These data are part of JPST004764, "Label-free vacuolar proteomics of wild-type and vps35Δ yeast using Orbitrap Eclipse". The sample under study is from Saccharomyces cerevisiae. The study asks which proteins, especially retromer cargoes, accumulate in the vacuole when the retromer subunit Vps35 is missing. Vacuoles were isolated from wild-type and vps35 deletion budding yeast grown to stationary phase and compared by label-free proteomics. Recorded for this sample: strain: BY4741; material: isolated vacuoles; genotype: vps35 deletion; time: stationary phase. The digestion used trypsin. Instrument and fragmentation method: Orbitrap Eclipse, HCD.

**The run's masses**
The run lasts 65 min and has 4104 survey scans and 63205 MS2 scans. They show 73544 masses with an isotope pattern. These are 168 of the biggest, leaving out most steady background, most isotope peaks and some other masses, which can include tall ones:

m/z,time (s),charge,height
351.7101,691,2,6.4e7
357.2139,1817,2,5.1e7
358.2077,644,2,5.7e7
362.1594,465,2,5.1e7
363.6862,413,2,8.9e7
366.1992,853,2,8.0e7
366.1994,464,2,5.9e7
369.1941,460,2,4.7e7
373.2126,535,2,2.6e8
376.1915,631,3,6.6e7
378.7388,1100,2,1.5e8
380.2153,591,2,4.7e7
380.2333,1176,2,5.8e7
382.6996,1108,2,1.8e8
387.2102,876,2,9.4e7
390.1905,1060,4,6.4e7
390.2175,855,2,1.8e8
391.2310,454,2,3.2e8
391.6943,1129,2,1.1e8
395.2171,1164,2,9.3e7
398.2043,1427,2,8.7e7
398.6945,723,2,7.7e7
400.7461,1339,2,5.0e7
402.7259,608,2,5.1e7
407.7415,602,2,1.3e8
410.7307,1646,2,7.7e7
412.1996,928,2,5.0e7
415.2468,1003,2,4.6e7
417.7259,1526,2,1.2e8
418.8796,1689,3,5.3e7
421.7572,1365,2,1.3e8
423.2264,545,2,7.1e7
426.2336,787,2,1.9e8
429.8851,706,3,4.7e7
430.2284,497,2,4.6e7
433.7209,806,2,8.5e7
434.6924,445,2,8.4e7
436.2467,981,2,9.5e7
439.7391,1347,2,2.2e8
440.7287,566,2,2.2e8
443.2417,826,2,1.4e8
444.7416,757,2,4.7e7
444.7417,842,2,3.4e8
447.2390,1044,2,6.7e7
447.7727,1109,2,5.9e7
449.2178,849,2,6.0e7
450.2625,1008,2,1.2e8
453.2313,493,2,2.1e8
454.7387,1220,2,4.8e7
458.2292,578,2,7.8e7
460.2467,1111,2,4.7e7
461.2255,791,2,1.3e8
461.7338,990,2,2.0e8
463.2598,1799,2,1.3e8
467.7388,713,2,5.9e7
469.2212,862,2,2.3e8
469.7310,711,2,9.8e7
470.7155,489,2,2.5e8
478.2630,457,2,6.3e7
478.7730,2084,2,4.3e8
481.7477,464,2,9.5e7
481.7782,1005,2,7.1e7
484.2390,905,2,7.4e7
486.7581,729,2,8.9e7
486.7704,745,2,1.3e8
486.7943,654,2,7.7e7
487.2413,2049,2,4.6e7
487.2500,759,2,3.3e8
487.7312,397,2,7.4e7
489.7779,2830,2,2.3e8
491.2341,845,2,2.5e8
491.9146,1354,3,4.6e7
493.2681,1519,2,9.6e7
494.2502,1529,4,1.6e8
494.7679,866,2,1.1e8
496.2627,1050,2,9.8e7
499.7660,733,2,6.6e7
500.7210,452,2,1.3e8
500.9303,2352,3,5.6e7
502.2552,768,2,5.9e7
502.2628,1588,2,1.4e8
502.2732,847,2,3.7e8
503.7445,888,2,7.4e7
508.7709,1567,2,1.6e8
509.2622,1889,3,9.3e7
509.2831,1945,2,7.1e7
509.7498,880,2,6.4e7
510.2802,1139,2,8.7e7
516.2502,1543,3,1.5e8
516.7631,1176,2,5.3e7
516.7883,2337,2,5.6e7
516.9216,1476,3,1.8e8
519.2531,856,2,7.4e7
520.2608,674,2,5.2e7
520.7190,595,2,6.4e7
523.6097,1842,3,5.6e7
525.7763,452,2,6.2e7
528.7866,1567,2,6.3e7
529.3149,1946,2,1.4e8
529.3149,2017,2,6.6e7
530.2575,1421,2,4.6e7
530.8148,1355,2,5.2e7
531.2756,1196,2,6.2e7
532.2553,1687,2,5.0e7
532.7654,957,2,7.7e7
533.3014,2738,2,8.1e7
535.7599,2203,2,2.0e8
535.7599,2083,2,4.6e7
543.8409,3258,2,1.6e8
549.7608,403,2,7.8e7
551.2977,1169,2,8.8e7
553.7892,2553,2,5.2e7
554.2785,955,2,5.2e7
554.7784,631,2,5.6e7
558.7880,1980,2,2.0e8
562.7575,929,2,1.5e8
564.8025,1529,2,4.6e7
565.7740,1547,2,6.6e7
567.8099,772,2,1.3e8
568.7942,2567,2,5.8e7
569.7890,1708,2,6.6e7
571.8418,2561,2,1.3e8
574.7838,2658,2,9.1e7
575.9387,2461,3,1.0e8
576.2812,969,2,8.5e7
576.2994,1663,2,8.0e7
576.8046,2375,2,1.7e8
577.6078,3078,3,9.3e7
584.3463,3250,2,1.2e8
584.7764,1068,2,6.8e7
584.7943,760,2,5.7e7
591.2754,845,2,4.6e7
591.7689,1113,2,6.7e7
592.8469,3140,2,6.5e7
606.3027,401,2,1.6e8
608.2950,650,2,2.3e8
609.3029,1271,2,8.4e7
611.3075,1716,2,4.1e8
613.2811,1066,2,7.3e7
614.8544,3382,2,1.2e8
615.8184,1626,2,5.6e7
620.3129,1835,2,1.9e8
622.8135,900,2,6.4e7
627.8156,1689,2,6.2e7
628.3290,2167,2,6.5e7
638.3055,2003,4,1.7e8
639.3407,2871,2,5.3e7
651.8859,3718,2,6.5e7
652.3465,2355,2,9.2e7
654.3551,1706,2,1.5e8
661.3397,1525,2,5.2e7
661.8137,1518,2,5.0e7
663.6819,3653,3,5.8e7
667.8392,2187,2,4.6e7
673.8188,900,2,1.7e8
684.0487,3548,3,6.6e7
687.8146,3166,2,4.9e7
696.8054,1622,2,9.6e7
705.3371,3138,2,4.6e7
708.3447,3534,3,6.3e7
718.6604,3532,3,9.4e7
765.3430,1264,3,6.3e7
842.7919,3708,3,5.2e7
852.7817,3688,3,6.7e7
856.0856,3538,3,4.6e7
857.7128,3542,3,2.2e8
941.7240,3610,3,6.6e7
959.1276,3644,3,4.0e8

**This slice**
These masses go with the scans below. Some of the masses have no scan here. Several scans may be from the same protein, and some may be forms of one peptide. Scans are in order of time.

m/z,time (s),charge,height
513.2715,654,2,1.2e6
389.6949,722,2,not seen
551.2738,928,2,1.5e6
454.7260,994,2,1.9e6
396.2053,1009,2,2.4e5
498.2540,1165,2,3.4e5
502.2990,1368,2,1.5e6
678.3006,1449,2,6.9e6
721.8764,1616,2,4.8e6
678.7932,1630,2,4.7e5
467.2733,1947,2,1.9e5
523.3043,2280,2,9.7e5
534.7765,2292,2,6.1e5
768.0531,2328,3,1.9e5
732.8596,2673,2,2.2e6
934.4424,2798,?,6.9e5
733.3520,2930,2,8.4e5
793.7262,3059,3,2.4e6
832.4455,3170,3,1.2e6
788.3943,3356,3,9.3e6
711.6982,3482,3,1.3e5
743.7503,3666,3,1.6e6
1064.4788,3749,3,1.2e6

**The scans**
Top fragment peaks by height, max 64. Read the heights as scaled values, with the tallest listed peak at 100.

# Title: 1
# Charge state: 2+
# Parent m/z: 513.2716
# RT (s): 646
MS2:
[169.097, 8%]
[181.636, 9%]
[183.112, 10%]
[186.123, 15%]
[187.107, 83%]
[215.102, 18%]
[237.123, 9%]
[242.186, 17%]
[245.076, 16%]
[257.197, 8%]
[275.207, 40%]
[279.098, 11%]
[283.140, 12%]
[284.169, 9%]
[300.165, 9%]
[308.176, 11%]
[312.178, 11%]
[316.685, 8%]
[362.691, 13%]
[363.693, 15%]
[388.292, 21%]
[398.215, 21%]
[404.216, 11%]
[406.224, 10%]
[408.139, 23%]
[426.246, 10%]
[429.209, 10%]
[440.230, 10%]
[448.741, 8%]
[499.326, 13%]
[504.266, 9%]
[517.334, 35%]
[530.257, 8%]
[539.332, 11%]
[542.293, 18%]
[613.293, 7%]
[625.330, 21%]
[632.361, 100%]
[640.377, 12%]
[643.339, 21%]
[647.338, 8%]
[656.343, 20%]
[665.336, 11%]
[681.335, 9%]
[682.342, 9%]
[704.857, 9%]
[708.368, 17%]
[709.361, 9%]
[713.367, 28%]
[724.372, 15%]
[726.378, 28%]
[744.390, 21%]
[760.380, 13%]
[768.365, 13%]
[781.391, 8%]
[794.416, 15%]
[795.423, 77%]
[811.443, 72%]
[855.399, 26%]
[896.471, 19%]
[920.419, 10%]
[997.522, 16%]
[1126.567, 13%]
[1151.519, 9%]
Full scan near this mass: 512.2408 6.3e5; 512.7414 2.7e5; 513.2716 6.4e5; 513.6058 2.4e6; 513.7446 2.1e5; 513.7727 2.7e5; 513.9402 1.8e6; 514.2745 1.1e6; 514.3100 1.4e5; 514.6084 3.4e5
First choice: ISTPVTDHR
How sure: 0.85
Not ruled out: something else, probability 0.15
Protein: Protein ORM2 (ORM2, Q06144)
Fragment ions: 183.11 is b2-H2O, 312.18 is y2, 362.69 is y6^2+, 404.22 is y7-H2O^2+, 504.27 is precursor-H2O^2+, 724.37 is y6

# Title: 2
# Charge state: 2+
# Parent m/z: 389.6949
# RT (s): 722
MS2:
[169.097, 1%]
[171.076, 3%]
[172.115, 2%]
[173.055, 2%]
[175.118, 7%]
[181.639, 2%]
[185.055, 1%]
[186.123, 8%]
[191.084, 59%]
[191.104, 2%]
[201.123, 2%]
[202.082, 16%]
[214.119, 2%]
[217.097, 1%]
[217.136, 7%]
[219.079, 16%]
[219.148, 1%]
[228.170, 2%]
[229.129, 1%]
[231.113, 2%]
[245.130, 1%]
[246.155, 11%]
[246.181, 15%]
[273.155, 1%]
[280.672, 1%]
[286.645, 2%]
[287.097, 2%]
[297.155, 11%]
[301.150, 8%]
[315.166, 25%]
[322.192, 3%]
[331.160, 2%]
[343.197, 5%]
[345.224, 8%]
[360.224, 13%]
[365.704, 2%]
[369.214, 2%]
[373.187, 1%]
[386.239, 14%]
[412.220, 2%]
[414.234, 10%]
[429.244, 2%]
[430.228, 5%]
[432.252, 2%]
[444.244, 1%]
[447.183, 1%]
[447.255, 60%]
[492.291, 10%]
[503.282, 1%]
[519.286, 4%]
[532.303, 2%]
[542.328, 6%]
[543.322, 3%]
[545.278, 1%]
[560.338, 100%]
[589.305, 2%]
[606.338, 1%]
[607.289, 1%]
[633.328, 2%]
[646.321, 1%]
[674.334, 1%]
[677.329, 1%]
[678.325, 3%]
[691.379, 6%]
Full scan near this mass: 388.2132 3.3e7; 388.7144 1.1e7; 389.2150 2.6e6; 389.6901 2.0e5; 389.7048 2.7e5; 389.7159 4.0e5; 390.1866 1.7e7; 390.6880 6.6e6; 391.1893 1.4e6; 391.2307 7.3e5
First choice: DGNFVAR
How sure: 0.90
Protein: Putative guanine nucleotide-exchange factor SED4 (SED4, P25365)
Fragment ions: 173.06 is b2, 175.12 is y1, 229.13 is y2-NH3, 246.16 is y2, 287.10 is b3, 345.22 is y3, 492.29 is y4, 589.31 is y5-NH3, 606.34 is y5

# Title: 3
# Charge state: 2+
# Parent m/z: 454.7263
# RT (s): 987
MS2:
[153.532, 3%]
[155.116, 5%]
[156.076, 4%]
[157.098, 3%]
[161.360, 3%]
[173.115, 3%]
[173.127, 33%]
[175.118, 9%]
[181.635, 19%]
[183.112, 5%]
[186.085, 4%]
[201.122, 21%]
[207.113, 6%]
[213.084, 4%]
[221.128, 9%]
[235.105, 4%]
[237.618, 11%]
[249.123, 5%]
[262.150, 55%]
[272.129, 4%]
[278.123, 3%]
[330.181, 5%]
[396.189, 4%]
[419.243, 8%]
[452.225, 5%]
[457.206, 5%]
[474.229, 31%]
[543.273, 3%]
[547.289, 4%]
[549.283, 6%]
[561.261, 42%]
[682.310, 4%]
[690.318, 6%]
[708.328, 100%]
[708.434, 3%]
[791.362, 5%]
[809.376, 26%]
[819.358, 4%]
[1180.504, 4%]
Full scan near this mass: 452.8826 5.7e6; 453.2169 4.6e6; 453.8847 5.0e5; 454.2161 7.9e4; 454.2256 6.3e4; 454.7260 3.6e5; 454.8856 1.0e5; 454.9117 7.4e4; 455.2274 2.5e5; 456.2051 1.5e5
First choice: VTFSPDSR
How sure: 0.99
Protein: Putative guanine nucleotide-exchange factor SED4 (SED4, P25365)
Fragment ions: 173.13 is a2, 175.12 is y1, 183.11 is b2-H2O, 201.12 is b2, 207.11 is FS-CO internal, 213.08 is PD internal, 221.13 is TF-CO internal, 235.11 is FS internal, 237.62 is y4^2+, 249.12 is TF internal, 262.15 is y2, 272.13 is y5-H2O^2+, 330.18 is b3-H2O, 396.19 is y7-H2O^2+, 457.21 is y4-NH3, 474.23 is y4, 561.26 is y5, 690.32 is y6-H2O, 708.33 is y6, 791.36 is y7-H2O, 809.38 is y7

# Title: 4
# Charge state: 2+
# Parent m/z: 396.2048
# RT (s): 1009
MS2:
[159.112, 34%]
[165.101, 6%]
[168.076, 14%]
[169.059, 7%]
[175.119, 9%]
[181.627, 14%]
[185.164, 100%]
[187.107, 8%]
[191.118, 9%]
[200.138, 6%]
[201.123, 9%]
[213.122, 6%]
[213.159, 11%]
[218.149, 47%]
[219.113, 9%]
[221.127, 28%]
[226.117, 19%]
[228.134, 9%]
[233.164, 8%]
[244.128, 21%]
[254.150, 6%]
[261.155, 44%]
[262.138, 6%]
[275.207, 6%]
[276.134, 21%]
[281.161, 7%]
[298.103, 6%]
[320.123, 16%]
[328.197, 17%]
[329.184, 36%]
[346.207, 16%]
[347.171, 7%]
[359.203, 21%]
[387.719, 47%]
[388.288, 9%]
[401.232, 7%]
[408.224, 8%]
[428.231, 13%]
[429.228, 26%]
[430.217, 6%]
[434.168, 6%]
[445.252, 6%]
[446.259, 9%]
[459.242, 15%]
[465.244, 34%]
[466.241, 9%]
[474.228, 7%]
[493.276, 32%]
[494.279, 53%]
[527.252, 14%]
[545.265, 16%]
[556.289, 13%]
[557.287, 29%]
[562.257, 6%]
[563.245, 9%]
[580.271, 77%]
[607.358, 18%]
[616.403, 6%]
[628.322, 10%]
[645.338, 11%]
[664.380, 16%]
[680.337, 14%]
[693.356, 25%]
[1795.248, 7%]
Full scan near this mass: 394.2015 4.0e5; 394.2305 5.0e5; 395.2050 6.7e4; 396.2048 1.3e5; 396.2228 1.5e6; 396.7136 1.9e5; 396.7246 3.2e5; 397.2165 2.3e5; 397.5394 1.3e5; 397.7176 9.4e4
First choice: FAVDPSR
How sure: 0.55
Not ruled out: something else, probability 0.45
Protein: RHO GTPase-activating protein RGD1 (RGD1, P38339), if the peptide is right
Fragment ions: 175.12 is y1, 191.12 is a2, 219.11 is b2, 359.20 is y3, 474.23 is y4

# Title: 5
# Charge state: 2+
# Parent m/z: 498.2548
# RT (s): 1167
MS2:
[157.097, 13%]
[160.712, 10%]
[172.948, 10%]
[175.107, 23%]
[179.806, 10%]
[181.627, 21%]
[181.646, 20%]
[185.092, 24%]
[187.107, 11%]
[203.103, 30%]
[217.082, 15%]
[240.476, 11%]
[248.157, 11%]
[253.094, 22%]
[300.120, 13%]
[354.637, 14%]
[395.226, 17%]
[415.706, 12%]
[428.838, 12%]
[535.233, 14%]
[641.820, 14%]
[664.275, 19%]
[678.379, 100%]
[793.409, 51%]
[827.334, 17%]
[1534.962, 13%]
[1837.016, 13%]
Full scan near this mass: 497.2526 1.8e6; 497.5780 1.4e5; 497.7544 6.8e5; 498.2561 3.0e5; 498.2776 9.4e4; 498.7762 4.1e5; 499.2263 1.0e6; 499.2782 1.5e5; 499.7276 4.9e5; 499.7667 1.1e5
First choice: TTDPSVFTK
How sure: 0.99
Protein: Putative guanine nucleotide-exchange factor SED4 (SED4, P25365)
Fragment ions: 175.11 is a2, 185.09 is b2-H2O, 187.11 is SV internal, 203.10 is b2, 217.08 is TD internal, 248.16 is y2, 300.12 is b3-H2O, 395.23 is y3, 678.38 is y6, 793.41 is y7

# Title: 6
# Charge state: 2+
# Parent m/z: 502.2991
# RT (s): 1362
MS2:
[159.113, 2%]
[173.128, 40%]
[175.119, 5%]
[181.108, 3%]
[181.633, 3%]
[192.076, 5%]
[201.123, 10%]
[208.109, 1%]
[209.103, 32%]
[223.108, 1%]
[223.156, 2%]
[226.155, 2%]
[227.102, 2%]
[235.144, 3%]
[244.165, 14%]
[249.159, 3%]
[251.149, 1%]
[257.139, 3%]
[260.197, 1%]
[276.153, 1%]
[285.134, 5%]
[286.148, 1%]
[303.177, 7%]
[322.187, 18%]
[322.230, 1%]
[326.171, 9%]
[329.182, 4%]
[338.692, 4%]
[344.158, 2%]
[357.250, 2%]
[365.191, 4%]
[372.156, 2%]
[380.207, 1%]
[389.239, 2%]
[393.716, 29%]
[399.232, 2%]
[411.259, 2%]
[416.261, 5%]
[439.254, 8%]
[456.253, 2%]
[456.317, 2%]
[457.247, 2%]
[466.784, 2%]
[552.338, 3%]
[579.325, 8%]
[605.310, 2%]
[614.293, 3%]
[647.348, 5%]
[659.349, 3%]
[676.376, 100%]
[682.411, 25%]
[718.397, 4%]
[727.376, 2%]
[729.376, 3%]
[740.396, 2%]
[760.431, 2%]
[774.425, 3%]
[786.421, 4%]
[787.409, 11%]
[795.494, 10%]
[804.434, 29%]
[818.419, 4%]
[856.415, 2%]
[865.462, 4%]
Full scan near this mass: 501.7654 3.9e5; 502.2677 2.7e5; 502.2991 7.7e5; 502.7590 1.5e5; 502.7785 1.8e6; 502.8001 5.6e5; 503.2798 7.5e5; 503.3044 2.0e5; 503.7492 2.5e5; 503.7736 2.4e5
First choice: AHIPEVLPK
How sure: 0.99
Protein: Serine palmitoyltransferase 1 (LCB1, P25045)
Fragment ions: 181.11 is a2, 209.10 is b2, 226.16 is y2-H2O, 244.17 is y2, 322.19 is b3, 326.17 is PEV internal, 357.25 is y3, 439.25 is IPEV internal, 456.32 is y4, 466.78 is y8^2+, 647.35 is b6, 682.41 is y6, 760.43 is b7, 795.49 is y7

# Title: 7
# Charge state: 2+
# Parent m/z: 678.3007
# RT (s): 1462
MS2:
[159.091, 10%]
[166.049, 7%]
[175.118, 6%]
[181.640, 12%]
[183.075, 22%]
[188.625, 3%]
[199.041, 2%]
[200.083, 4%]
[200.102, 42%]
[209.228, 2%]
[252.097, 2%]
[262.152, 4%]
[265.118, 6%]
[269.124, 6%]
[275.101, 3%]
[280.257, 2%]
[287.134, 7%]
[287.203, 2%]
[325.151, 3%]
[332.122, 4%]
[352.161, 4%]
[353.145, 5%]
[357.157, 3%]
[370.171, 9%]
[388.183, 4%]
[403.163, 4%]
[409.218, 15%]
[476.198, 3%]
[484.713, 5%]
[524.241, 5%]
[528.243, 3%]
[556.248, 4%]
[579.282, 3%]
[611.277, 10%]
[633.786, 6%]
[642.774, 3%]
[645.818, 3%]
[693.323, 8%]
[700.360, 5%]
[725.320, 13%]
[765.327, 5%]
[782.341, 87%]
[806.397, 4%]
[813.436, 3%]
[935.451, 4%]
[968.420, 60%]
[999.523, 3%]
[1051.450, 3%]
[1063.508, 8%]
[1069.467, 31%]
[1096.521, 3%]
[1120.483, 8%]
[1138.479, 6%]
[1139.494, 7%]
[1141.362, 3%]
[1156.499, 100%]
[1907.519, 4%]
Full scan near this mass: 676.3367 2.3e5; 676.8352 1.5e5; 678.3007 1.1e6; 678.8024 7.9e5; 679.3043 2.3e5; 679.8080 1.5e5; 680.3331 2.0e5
First choice: AQSTWGNSDFSR
How sure: 0.99
Protein: Putative aldehyde dehydrogenase-like protein YHR039C (MSC7, P38694)
Fragment ions: 159.09 is imm. W, 175.12 is y1, 183.08 is b2-NH3, 200.10 is b2, 262.15 is y2, 269.12 is b3-H2O, 287.13 is b3, 370.17 is b4-H2O, 388.18 is b4, 409.22 is y3, 476.20 is y8-NH3^2+, 484.71 is y8^2+, 524.24 is y4, 556.25 is b5-H2O, 611.28 is y5, 725.32 is y6, 782.34 is y7, 968.42 is y8, 1051.45 is y9-H2O, 1069.47 is y9, 1138.48 is y10-H2O, 1156.50 is y10

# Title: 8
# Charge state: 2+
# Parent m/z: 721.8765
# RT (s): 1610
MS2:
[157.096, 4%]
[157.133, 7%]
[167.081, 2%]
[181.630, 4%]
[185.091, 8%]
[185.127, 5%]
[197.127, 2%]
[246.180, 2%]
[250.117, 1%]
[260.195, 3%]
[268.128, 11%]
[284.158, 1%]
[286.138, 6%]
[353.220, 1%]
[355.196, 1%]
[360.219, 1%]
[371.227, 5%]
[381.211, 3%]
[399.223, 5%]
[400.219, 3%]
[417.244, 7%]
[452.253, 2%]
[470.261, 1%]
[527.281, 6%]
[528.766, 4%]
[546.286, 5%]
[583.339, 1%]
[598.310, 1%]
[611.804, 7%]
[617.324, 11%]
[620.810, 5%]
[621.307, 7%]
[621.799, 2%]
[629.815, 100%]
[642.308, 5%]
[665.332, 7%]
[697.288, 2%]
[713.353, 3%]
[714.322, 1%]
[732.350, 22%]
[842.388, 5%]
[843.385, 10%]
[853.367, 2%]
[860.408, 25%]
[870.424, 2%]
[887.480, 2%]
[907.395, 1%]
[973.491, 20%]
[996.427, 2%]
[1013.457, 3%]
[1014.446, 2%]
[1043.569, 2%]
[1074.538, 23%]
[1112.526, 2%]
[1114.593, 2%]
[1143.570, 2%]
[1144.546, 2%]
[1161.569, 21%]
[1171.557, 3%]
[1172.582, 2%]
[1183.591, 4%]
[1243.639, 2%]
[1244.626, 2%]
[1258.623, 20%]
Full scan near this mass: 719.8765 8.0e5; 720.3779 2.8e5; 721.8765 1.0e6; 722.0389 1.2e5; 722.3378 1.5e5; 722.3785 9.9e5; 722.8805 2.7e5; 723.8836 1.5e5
First choice: LAPSTLQDAEGNVK
How sure: 0.99
Protein: ATP synthase subunit H, mitochondrial (ATP14, Q12349)
Fragment ions: 157.10 is PS-CO internal, 157.13 is a2, 167.08 is PS-H2O internal, 185.09 is PS internal, 185.13 is b2, 246.18 is y2, 268.13 is PST-H2O internal, 286.14 is PST internal, 360.22 is y3, 399.22 is PSTL internal, 400.22 is y4-NH3, 417.24 is y4, 452.25 is b5-H2O, 470.26 is b5, 527.28 is PSTLQ internal, 528.77 is y10-H2O^2+, 546.29 is y5, 583.34 is b6, 617.32 is y6, 620.81 is y12-H2O^2+, 621.31 is y12-NH3^2+, 629.82 is y12^2+, 642.31 is PSTLQD internal, 665.33 is y13^2+, 732.35 is y7, 843.39 is y8-NH3, 860.41 is y8, 973.49 is y9, 1074.54 is y10, 1143.57 is y11-H2O, 1144.55 is y11-NH3, 1161.57 is y11, 1258.62 is y12

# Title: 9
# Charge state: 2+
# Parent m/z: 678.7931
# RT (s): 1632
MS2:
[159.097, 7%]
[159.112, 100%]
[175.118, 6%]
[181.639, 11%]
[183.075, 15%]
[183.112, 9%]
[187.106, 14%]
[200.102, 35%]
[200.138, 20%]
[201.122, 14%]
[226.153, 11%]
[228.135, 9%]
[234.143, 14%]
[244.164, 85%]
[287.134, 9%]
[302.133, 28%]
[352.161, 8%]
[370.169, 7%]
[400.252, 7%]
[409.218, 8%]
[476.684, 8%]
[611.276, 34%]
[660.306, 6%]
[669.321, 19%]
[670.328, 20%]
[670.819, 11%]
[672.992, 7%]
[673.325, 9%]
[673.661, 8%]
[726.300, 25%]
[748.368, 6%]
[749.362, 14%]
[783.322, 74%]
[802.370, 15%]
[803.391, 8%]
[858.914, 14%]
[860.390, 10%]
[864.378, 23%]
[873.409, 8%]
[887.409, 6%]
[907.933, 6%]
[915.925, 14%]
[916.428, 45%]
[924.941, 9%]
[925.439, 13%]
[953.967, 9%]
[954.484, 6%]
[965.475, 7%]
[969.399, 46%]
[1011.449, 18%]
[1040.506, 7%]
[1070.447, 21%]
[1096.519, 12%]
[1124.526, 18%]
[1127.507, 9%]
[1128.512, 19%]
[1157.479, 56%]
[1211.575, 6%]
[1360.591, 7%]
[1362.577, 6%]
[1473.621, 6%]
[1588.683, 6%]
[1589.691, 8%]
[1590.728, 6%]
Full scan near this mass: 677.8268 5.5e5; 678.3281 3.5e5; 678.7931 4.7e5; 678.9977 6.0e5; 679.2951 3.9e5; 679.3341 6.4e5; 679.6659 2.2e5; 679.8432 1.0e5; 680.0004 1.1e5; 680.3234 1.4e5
Compared with scan 7, the neutral mass is about 0.98 Da heavier. Shared peaks include scan 7's b2, b3, y1, y3 and y5. Moved by the same mass: that scan's y6 to 726.30, y7 to 783.32, y8 to 969.40, y9 to 1070.45, y10 to 1157.48.
First choice: AQSTWGN[+0.9840]SDFSR
How sure: 0.99
Protein: Putative aldehyde dehydrogenase-like protein YHR039C (MSC7, P38694)
Fragment ions: 175.12 is y1, 183.08 is b2-NH3, 200.10 is b2, 287.13 is b3, 370.17 is b4-H2O, 409.22 is y3, 611.28 is y5, 726.30 is y6, 783.32 is y7, 969.40 is y8, 1070.45 is y9, 1157.48 is y10

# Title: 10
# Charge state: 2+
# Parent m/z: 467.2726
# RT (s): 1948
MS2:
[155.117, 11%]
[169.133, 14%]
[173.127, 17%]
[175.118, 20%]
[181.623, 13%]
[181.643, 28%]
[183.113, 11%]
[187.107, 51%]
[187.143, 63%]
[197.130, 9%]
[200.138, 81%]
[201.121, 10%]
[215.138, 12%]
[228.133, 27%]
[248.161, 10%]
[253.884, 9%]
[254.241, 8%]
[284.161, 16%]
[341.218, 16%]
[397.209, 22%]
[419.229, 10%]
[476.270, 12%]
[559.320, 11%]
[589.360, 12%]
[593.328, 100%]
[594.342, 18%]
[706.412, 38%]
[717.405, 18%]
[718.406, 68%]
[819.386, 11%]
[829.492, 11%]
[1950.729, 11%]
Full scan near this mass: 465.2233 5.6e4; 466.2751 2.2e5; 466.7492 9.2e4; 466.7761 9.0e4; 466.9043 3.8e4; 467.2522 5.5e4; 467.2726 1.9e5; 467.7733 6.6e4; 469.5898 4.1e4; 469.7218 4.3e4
First choice: NLIPVSYK
How sure: 0.90
Protein: RHO GTPase-activating protein RGD1 (RGD1, P38339)
Fragment ions: 200.14 is a2, 228.13 is b2, 284.16 is PVS internal, 341.22 is b3, 397.21 is y3, 593.33 is y5, 706.41 is y6

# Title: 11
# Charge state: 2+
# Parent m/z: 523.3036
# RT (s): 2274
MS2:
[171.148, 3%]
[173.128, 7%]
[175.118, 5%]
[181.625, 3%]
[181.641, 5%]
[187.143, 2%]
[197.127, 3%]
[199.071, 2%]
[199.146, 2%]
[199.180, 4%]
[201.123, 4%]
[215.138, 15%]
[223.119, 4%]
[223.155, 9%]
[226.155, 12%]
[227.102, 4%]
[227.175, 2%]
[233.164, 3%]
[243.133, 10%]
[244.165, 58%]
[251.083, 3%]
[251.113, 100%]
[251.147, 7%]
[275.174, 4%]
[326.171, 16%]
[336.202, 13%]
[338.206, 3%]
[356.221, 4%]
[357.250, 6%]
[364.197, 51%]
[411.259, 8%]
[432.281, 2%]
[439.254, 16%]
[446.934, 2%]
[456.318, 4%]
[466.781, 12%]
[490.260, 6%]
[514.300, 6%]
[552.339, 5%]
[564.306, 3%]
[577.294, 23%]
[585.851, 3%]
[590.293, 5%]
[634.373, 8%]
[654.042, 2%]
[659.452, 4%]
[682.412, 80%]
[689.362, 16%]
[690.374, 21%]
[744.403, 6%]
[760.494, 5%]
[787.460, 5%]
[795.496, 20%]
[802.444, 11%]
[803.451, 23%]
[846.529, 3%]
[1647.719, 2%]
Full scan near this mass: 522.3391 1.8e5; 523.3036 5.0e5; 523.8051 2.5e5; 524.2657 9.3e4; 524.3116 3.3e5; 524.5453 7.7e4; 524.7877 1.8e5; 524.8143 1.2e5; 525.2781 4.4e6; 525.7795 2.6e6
Relative to scan 6, the neutral mass is about 42.01 Da heavier. The peaks in common include scan 6's y2, y3, y4, y6, y7 and y8^2+. Shifted by that mass: that scan's b2 to 251.11, b3 to 364.20, b6 to 689.36, b7 to 802.44.
First choice: [+42.0106]-AHIPEVLPK
How sure: 0.99
Protein: Serine palmitoyltransferase 1 (LCB1, P25045)
Fragment ions: 223.12 is a2, 226.16 is y2-H2O, 227.10 is PE internal, 244.17 is y2, 251.11 is b2, 326.17 is PEV internal, 336.20 is a3, 357.25 is y3, 364.20 is b3, 439.25 is IPEV internal, 456.32 is y4, 466.78 is y8^2+, 514.30 is precursor-H2O^2+, 590.29 is b5, 682.41 is y6, 689.36 is b6, 795.50 is y7, 802.44 is b7
Likely interfering peptide: EILLSSIDR, 2+, precursor 523.30. Ions: 175.12 is y1, 243.13 is b2, 356.22 is b3, 490.26 is y4, 577.29 is y5, 690.37 is y6

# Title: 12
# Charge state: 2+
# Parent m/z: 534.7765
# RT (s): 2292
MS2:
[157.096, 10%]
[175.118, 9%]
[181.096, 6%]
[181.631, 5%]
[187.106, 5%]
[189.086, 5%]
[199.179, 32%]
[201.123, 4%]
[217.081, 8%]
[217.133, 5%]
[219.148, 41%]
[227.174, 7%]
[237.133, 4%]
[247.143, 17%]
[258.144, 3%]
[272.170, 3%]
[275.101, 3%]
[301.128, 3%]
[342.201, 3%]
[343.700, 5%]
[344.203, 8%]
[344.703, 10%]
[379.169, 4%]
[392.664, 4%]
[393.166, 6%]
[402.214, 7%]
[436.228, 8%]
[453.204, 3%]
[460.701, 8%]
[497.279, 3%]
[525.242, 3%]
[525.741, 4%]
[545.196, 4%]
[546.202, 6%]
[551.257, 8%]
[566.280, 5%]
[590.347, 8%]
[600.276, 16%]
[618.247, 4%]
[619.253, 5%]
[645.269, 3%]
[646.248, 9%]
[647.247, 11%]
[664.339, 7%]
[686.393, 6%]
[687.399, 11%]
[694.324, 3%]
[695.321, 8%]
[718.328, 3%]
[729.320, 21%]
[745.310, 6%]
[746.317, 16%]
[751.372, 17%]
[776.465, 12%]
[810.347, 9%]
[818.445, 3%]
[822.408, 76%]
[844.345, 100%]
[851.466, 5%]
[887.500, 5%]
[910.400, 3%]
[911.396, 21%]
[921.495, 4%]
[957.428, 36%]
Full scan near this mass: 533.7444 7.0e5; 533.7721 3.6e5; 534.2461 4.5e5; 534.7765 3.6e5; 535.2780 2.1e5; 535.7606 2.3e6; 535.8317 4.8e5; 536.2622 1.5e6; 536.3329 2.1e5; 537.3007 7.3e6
First choice: FVASIDFNR
How sure: 0.99
Protein: Putative guanine nucleotide-exchange factor SED4 (SED4, P25365)
Fragment ions: 175.12 is y1, 219.15 is a2, 247.14 is b2, 258.14 is VAS internal, 436.23 is y3, 551.26 is y4, 664.34 is y5, 751.37 is y6, 822.41 is y7

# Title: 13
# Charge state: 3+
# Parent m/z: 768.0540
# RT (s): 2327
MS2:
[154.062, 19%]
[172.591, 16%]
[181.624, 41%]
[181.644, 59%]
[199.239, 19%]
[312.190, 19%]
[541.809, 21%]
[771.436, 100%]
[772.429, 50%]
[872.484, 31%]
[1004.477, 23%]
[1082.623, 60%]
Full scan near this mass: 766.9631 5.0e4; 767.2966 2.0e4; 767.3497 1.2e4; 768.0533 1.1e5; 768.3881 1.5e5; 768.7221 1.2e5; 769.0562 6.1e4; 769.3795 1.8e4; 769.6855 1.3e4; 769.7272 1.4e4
First choice: TKNESPAFEESPLTPNVSNLK
How sure: 0.60
Not ruled out: something else, probability 0.40
Protein: Protein ORM2 (ORM2, Q06144), if the peptide is right
Fragment ions: 312.19 is PLT internal, 541.81 is y10^2+, 771.44 is y7, 872.48 is y8, 1004.48 is b9, 1082.62 is y10

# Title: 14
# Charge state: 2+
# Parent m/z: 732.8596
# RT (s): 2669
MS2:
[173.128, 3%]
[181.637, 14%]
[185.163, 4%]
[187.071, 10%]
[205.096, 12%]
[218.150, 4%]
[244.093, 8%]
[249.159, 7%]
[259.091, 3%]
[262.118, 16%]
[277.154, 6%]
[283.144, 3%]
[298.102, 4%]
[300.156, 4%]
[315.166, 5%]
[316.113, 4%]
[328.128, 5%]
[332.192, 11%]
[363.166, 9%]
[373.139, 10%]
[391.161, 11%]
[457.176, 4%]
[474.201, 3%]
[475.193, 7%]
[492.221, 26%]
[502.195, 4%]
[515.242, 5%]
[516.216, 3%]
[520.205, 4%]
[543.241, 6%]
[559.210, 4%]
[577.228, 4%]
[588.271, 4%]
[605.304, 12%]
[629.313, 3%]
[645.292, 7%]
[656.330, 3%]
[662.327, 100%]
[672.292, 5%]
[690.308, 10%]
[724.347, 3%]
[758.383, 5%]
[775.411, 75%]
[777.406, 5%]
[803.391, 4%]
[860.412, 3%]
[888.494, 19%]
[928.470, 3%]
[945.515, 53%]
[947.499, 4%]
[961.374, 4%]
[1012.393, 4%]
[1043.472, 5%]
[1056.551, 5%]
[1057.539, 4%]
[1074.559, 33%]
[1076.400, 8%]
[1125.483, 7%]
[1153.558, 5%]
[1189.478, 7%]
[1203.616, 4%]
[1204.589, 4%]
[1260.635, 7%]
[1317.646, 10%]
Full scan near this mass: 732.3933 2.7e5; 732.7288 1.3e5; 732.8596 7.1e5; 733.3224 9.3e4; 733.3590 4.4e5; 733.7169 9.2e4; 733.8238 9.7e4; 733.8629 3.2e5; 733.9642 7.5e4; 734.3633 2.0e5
First choice: FGGEEGLLGLC[+57.0215]NAK
How sure: 0.99
Protein: Putative aldehyde dehydrogenase-like protein YHR039C (MSC7, P38694)
Fragment ions: 187.07 is GE internal, 205.10 is b2, 218.15 is y2, 244.09 is GGE internal, 259.09 is EE internal, 262.12 is b3, 298.10 is GEE-H2O internal, 300.16 is EGL internal, 315.17 is y3-NH3, 316.11 is GEE internal, 332.19 is y3, 363.17 is a4, 391.16 is b4, 475.19 is y4-NH3, 492.22 is y4, 502.20 is b5-H2O, 520.21 is b5, 559.21 is b6-H2O, 577.23 is b6, 605.30 is y5, 662.33 is y6, 672.29 is b7-H2O, 690.31 is b7, 724.35 is precursor-NH3^2+, 758.38 is y7-NH3, 775.41 is y7, 803.39 is b8, 860.41 is b9, 888.49 is y8, 945.52 is y9, 1056.55 is y10-H2O, 1057.54 is y10-NH3, 1074.56 is y10, 1260.64 is y12, 1317.65 is y13

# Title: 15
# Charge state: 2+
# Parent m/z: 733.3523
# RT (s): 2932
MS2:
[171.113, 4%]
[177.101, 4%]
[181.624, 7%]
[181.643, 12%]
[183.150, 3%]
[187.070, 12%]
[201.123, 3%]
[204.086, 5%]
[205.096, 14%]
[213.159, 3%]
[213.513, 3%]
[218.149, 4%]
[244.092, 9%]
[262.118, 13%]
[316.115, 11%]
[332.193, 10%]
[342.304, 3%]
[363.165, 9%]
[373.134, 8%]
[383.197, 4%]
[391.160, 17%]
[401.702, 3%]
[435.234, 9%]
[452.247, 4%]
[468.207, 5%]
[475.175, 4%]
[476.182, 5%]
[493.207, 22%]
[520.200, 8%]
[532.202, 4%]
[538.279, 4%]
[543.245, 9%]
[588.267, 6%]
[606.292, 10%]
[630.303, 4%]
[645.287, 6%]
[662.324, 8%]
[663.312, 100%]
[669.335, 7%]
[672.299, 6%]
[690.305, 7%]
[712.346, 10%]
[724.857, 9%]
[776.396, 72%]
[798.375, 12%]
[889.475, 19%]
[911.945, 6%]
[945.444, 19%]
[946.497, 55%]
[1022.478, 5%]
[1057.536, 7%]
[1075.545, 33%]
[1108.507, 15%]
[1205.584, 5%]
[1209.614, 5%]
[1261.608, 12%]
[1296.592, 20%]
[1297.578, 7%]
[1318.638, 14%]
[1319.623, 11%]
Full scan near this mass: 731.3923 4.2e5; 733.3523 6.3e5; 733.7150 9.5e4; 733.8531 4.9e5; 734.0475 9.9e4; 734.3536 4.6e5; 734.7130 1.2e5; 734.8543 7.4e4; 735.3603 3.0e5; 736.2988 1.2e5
Compared with scan 14, this peptide measures about 0.99 Da heavier. Shared peaks include that scan's b2, b3, b4, b5, b7 and y2. Moved by the same mass: scan 14's y4 to 493.21, y5 to 606.29, y6 to 663.31, y7 to 776.40, y8 to 889.48.
First choice: FGGEEGLLGLC[+57.0215]N[+0.9840]AK
How sure: 0.98
Protein: Putative aldehyde dehydrogenase-like protein YHR039C (MSC7, P38694)
Fragment ions: 171.11 is GL internal, 177.10 is a2, 187.07 is GE internal, 201.12 is y2-NH3, 205.10 is b2, 218.15 is y2, 244.09 is GGE internal, 262.12 is b3, 316.12 is GEE internal, 363.17 is a4, 373.13 is GGEE internal, 391.16 is b4, 476.18 is y4-NH3, 493.21 is y4, 520.20 is b5, 538.28 is y10^2+, 606.29 is y5, 663.31 is y6, 672.30 is b7-H2O, 690.31 is b7, 776.40 is y7, 889.48 is y8, 946.50 is y9, 1057.54 is y10-H2O, 1075.55 is y10, 1261.61 is y12, 1318.64 is y13

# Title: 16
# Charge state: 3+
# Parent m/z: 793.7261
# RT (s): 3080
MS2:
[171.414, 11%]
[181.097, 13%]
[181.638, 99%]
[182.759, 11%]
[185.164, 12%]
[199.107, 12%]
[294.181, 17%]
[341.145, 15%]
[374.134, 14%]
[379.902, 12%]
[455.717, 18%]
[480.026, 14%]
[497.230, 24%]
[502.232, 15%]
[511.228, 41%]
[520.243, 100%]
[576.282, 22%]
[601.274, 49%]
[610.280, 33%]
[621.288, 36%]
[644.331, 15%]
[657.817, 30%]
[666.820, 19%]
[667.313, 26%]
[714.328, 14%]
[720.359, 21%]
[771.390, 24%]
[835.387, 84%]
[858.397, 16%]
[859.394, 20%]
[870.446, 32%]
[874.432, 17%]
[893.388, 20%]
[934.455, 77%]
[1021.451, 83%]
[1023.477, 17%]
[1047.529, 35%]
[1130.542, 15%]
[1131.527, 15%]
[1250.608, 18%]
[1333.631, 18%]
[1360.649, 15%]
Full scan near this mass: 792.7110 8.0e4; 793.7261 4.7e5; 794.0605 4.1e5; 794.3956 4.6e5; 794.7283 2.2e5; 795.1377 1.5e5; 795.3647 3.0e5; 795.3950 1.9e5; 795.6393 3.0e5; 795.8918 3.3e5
First choice: YPQGHYFQPTLLVDVTPEM[+15.9949]K
How sure: 0.90
Protein: Putative aldehyde dehydrogenase-like protein YHR039C (MSC7, P38694)
Fragment ions: 181.10 is PT-H2O internal, 199.11 is PT internal, 502.23 is y4-H2O, 511.23 is b8^2+, 520.24 is y4, 601.27 is b10-H2O^2+, 610.28 is b10^2+, 621.29 is y5, 657.82 is b11-H2O^2+, 666.82 is b11^2+, 720.36 is y6, 771.39 is y7-CH4SO, 835.39 is y7, 893.39 is b7, 934.46 is y8, 1021.45 is b8, 1047.53 is y9

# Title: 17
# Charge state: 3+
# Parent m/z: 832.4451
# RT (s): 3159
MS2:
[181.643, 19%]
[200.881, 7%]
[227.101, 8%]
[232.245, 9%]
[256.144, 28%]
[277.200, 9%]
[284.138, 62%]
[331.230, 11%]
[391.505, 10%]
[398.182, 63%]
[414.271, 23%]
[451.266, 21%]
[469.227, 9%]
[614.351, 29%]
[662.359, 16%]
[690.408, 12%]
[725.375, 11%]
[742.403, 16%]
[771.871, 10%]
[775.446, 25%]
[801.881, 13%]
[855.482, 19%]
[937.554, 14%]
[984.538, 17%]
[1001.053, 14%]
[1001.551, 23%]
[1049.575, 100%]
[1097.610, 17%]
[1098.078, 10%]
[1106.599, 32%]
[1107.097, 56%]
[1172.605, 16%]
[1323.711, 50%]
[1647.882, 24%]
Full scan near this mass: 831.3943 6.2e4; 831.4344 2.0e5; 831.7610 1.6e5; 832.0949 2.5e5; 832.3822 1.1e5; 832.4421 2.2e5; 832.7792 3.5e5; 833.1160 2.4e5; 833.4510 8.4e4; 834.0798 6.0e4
First choice: PWNPPQKPNLPELELQGPEALK
How sure: 0.99
Protein: ATP synthase subunit H, mitochondrial (ATP14, Q12349)
Fragment ions: 227.10 is PE internal, 256.14 is a2, 284.14 is b2, 331.23 is y3, 398.18 is b3, 451.27 is PPQK internal, 469.23 is PELE internal, 614.35 is y6, 662.36 is y12^2+, 725.38 is y7-NH3, 742.40 is y7, 855.48 is y8, 984.54 is y9, 1001.05 is y18^2+, 1001.55 is y18^2+ 13C, 1049.58 is y19^2+, 1097.61 is y10, 1098.08 is y20-NH3^2+, 1106.60 is y20^2+, 1107.10 is y20^2+ 13C, 1172.61 is b10, 1323.71 is y12, 1647.88 is y15

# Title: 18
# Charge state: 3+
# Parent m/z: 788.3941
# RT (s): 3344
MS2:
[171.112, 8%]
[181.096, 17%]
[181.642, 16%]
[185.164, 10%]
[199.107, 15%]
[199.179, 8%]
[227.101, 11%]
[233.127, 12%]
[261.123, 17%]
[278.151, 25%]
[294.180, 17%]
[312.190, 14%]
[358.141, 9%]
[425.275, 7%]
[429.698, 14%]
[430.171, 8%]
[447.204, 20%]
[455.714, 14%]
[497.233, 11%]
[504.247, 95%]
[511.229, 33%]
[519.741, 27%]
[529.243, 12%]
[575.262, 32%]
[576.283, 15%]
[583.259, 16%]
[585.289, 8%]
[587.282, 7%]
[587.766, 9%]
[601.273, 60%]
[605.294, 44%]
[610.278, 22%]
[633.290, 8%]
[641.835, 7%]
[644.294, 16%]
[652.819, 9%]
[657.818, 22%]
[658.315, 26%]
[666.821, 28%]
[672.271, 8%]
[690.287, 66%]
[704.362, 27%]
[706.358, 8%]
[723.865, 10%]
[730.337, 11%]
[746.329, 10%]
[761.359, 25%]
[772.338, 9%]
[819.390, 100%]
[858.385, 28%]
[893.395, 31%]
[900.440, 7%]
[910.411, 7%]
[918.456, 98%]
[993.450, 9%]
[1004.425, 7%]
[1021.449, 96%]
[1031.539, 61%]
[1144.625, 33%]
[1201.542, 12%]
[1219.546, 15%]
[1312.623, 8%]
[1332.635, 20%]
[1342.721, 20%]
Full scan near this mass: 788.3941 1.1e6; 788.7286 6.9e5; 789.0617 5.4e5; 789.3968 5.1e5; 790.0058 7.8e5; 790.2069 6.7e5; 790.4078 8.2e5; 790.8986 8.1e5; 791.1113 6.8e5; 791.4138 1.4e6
Relative to scan 16, this peptide measures about 16.00 Da lighter. The peaks in common include scan 16's b7, b8, b8^2+, b10^2+ and b11^2+. Moved by the same mass: scan 16's y4 to 504.25, y5 to 605.29, y6 to 704.36, y7 to 819.39, y8 to 918.46.
First choice: YPQGHYFQPTLLVDVTPEMK
How sure: 0.99
Protein: Putative aldehyde dehydrogenase-like protein YHR039C (MSC7, P38694)
Fragment ions: 171.11 is PT-CO internal, 181.10 is PT-H2O internal, 199.11 is PT internal, 227.10 is PE internal, 233.13 is a2, 261.12 is b2, 278.15 is y2, 294.18 is PTL-H2O internal, 312.19 is PTL internal, 358.14 is PEM internal, 425.28 is PTLL internal, 447.20 is b7^2+, 504.25 is y4, 511.23 is b8^2+, 583.26 is b5, 587.28 is y5-H2O, 601.27 is b10-H2O^2+, 605.29 is y5, 610.28 is b10^2+, 657.82 is b11-H2O^2+, 658.32 is b11-H2O^2+ 13C, 666.82 is b11^2+, 704.36 is y6, 746.33 is b6, 819.39 is y7, 893.40 is b7, 900.44 is y8-H2O, 918.46 is y8, 993.45 is a8, 1004.43 is b8-NH3, 1021.45 is b8, 1031.54 is y9, 1144.63 is y10, 1201.54 is b10-H2O, 1219.55 is b10, 1332.64 is b11, 1342.72 is y12

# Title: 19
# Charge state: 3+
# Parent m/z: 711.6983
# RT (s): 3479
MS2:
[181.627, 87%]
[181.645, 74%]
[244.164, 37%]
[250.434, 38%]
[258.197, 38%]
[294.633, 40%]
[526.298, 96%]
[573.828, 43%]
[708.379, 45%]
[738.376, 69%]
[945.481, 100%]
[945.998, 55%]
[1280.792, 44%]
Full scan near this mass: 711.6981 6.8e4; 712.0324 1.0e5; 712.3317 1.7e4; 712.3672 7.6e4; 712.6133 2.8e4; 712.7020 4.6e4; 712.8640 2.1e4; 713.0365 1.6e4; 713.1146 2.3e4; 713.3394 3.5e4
First choice: FPLEIRPFYTMPDPANPK
How sure: 0.60
Not ruled out: something else, probability 0.40
Protein: Aspartate--tRNA ligase, cytoplasmic (DPS1, P04802), if the peptide is right
Fragment ions: 244.16 is y2, 526.30 is y5, 738.38 is y7, 945.48 is b16^2+

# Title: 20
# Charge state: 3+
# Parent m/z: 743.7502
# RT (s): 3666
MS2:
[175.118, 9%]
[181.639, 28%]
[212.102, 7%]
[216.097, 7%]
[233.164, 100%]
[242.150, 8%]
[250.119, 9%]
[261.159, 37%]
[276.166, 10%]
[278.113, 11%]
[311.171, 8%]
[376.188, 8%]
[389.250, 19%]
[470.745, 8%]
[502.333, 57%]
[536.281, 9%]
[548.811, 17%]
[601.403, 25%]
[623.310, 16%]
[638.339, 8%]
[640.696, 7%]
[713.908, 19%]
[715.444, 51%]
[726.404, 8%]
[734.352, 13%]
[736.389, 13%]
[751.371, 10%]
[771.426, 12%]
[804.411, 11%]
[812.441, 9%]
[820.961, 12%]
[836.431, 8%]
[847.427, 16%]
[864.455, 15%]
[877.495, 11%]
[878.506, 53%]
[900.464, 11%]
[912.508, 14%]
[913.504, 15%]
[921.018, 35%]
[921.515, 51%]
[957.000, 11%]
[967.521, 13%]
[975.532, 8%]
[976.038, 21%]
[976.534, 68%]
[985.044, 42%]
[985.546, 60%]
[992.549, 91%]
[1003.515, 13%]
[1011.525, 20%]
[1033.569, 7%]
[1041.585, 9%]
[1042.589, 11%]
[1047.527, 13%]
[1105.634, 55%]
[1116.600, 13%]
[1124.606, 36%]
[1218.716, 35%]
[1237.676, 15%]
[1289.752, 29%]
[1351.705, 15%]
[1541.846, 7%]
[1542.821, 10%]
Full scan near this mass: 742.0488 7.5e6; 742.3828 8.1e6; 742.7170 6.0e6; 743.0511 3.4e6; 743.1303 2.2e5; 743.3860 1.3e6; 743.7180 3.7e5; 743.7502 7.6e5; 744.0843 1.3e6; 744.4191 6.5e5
First choice: FLQSIVDHALINYNVLITR
How sure: 0.99
Protein: Serine palmitoyltransferase 1 (LCB1, P25045)
Fragment ions: 175.12 is y1, 216.10 is QS internal, 233.16 is a2, 242.15 is LQ internal, 250.12 is NY-CO internal, 261.16 is b2, 276.17 is y2, 278.11 is NY internal, 389.25 is y3, 470.75 is b8^2+, 502.33 is y4, 601.40 is y5, 713.91 is y12^2+, 715.44 is y6, 771.43 is y13^2+, 812.44 is y14-NH3^2+, 820.96 is y14^2+, 864.46 is b15^2+, 877.50 is y15^2+, 878.51 is y7, 912.51 is y16-NH3^2+, 975.53 is y8-NH3, 976.04 is y17-H2O^2+, 976.53 is y17-NH3^2+, 985.04 is y17^2+, 985.55 is y17^2+ 13C, 992.55 is y8, 1011.53 is b9, 1041.59 is y18^2+, 1105.63 is y9, 1124.61 is b10, 1218.72 is y10, 1237.68 is b11, 1289.75 is y11, 1541.85 is y13

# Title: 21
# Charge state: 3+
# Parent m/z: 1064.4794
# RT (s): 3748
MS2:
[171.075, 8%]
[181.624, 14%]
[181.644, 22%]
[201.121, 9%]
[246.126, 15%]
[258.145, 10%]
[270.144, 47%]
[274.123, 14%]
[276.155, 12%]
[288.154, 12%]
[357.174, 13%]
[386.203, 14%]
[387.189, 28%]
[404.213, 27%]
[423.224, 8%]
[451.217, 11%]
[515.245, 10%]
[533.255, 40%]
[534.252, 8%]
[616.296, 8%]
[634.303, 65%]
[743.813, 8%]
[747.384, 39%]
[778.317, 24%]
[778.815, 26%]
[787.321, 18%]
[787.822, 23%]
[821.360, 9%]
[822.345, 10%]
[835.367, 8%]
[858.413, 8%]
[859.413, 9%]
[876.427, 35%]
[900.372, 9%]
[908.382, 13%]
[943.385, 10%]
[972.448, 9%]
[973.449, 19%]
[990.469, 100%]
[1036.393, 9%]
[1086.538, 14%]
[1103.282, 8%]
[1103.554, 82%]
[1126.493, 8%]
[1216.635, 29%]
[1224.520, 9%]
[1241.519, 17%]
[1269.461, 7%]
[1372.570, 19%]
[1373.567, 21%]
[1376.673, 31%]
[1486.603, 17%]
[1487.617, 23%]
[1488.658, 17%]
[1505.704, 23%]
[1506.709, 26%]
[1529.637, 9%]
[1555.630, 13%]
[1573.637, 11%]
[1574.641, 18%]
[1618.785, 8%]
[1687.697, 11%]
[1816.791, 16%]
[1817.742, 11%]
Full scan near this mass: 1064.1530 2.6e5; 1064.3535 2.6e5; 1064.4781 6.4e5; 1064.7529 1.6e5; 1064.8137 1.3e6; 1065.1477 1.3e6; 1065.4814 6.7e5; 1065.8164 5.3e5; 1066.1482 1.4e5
First choice: STVYYFNHNDMNSLEC[+57.0215]LLNELTEQEK
How sure: 0.99
Protein: Serine palmitoyltransferase 1 (LCB1, P25045)
Fragment ions: 171.08 is b2-H2O, 201.12 is TV internal, 246.13 is C[+57.0215]L-CO internal, 258.15 is y2-H2O, 270.14 is b3-H2O, 274.12 is C[+57.0215]L internal, 276.16 is y2, 288.15 is b3, 357.17 is LNE internal, 386.20 is y3-H2O, 387.19 is y3-NH3, 404.21 is y3, 423.22 is a4, 451.22 is b4, 515.25 is y4-H2O, 533.26 is y4, 616.30 is y5-H2O, 634.30 is y5, 743.81 is b12^2+, 747.38 is y6, 778.32 is b13-H2O^2+, 778.82 is b13-NH3^2+, 787.32 is b13^2+, 787.82 is b13^2+ 13C, 858.41 is y7-H2O, 859.41 is y7-H2O 13C, 876.43 is y7, 908.38 is b15^2+, 973.45 is y8-NH3, 990.47 is y8, 1086.54 is y9-NH3, 1103.55 is y9, 1126.49 is b9, 1216.64 is y10, 1241.52 is b10, 1372.57 is b11, 1373.57 is b11 13C, 1376.67 is y11, 1486.60 is b12, 1487.62 is b12 13C, 1505.70 is y12, 1506.71 is y12 13C, 1555.63 is b13-H2O, 1573.64 is b13, 1574.64 is b13 13C, 1618.79 is y13

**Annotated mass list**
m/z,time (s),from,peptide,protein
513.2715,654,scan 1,ISTPVTDHR,ORM2
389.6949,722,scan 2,DGNFVAR,SED4
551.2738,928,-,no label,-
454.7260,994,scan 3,VTFSPDSR,SED4
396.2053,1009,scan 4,FAVDPSR (uncertain),"RGD1, if the peptide is right"
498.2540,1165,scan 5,TTDPSVFTK,SED4
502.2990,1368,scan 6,AHIPEVLPK,LCB1
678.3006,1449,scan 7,AQSTWGNSDFSR,MSC7
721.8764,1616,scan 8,LAPSTLQDAEGNVK,ATP14
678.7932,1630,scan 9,AQSTWGN[+0.9840]SDFSR,MSC7
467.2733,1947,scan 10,NLIPVSYK,RGD1
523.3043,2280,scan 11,[+42.0106]-AHIPEVLPK,LCB1
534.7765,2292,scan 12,FVASIDFNR,SED4
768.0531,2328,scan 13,TKNESPAFEESPLTPNVSNLK (uncertain),"ORM2, if the peptide is right"
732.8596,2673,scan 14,FGGEEGLLGLC[+57.0215]NAK,MSC7
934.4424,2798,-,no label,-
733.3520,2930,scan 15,FGGEEGLLGLC[+57.0215]N[+0.9840]AK,MSC7
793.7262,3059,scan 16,YPQGHYFQPTLLVDVTPEM[+15.9949]K,MSC7
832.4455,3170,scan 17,PWNPPQKPNLPELELQGPEALK,ATP14
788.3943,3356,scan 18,YPQGHYFQPTLLVDVTPEMK,MSC7
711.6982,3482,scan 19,FPLEIRPFYTMPDPANPK (uncertain),"DPS1, if the peptide is right"
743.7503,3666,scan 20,FLQSIVDHALINYNVLITR,LCB1
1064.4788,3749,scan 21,STVYYFNHNDMNSLEC[+57.0215]LLNELTEQEK,LCB1

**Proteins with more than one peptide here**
- Scans 2, 3, 5 and 12: 4 peptides of Putative guanine nucleotide-exchange factor SED4 (SED4, P25365). These scans cover residues 112-129, 198-204 and 310-317 of its 1065 residues.
- Scans 6, 11, 20 and 21: 3 peptides of Serine palmitoyltransferase 1 (LCB1, P25045). These scans cover residues 2-10, 251-276 and 491-509 of its 558 residues.
- Scans 7, 9, 14, 15, 16 and 18: 3 peptides of Putative aldehyde dehydrogenase-like protein YHR039C (MSC7, P38694). These scans cover residues 144-155, 470-489 and 572-585 of its 644 residues.
- Scans 8 and 17: 2 peptides of ATP synthase subunit H, mitochondrial (ATP14, Q12349). These scans cover residues 48-83 of its 124 residues.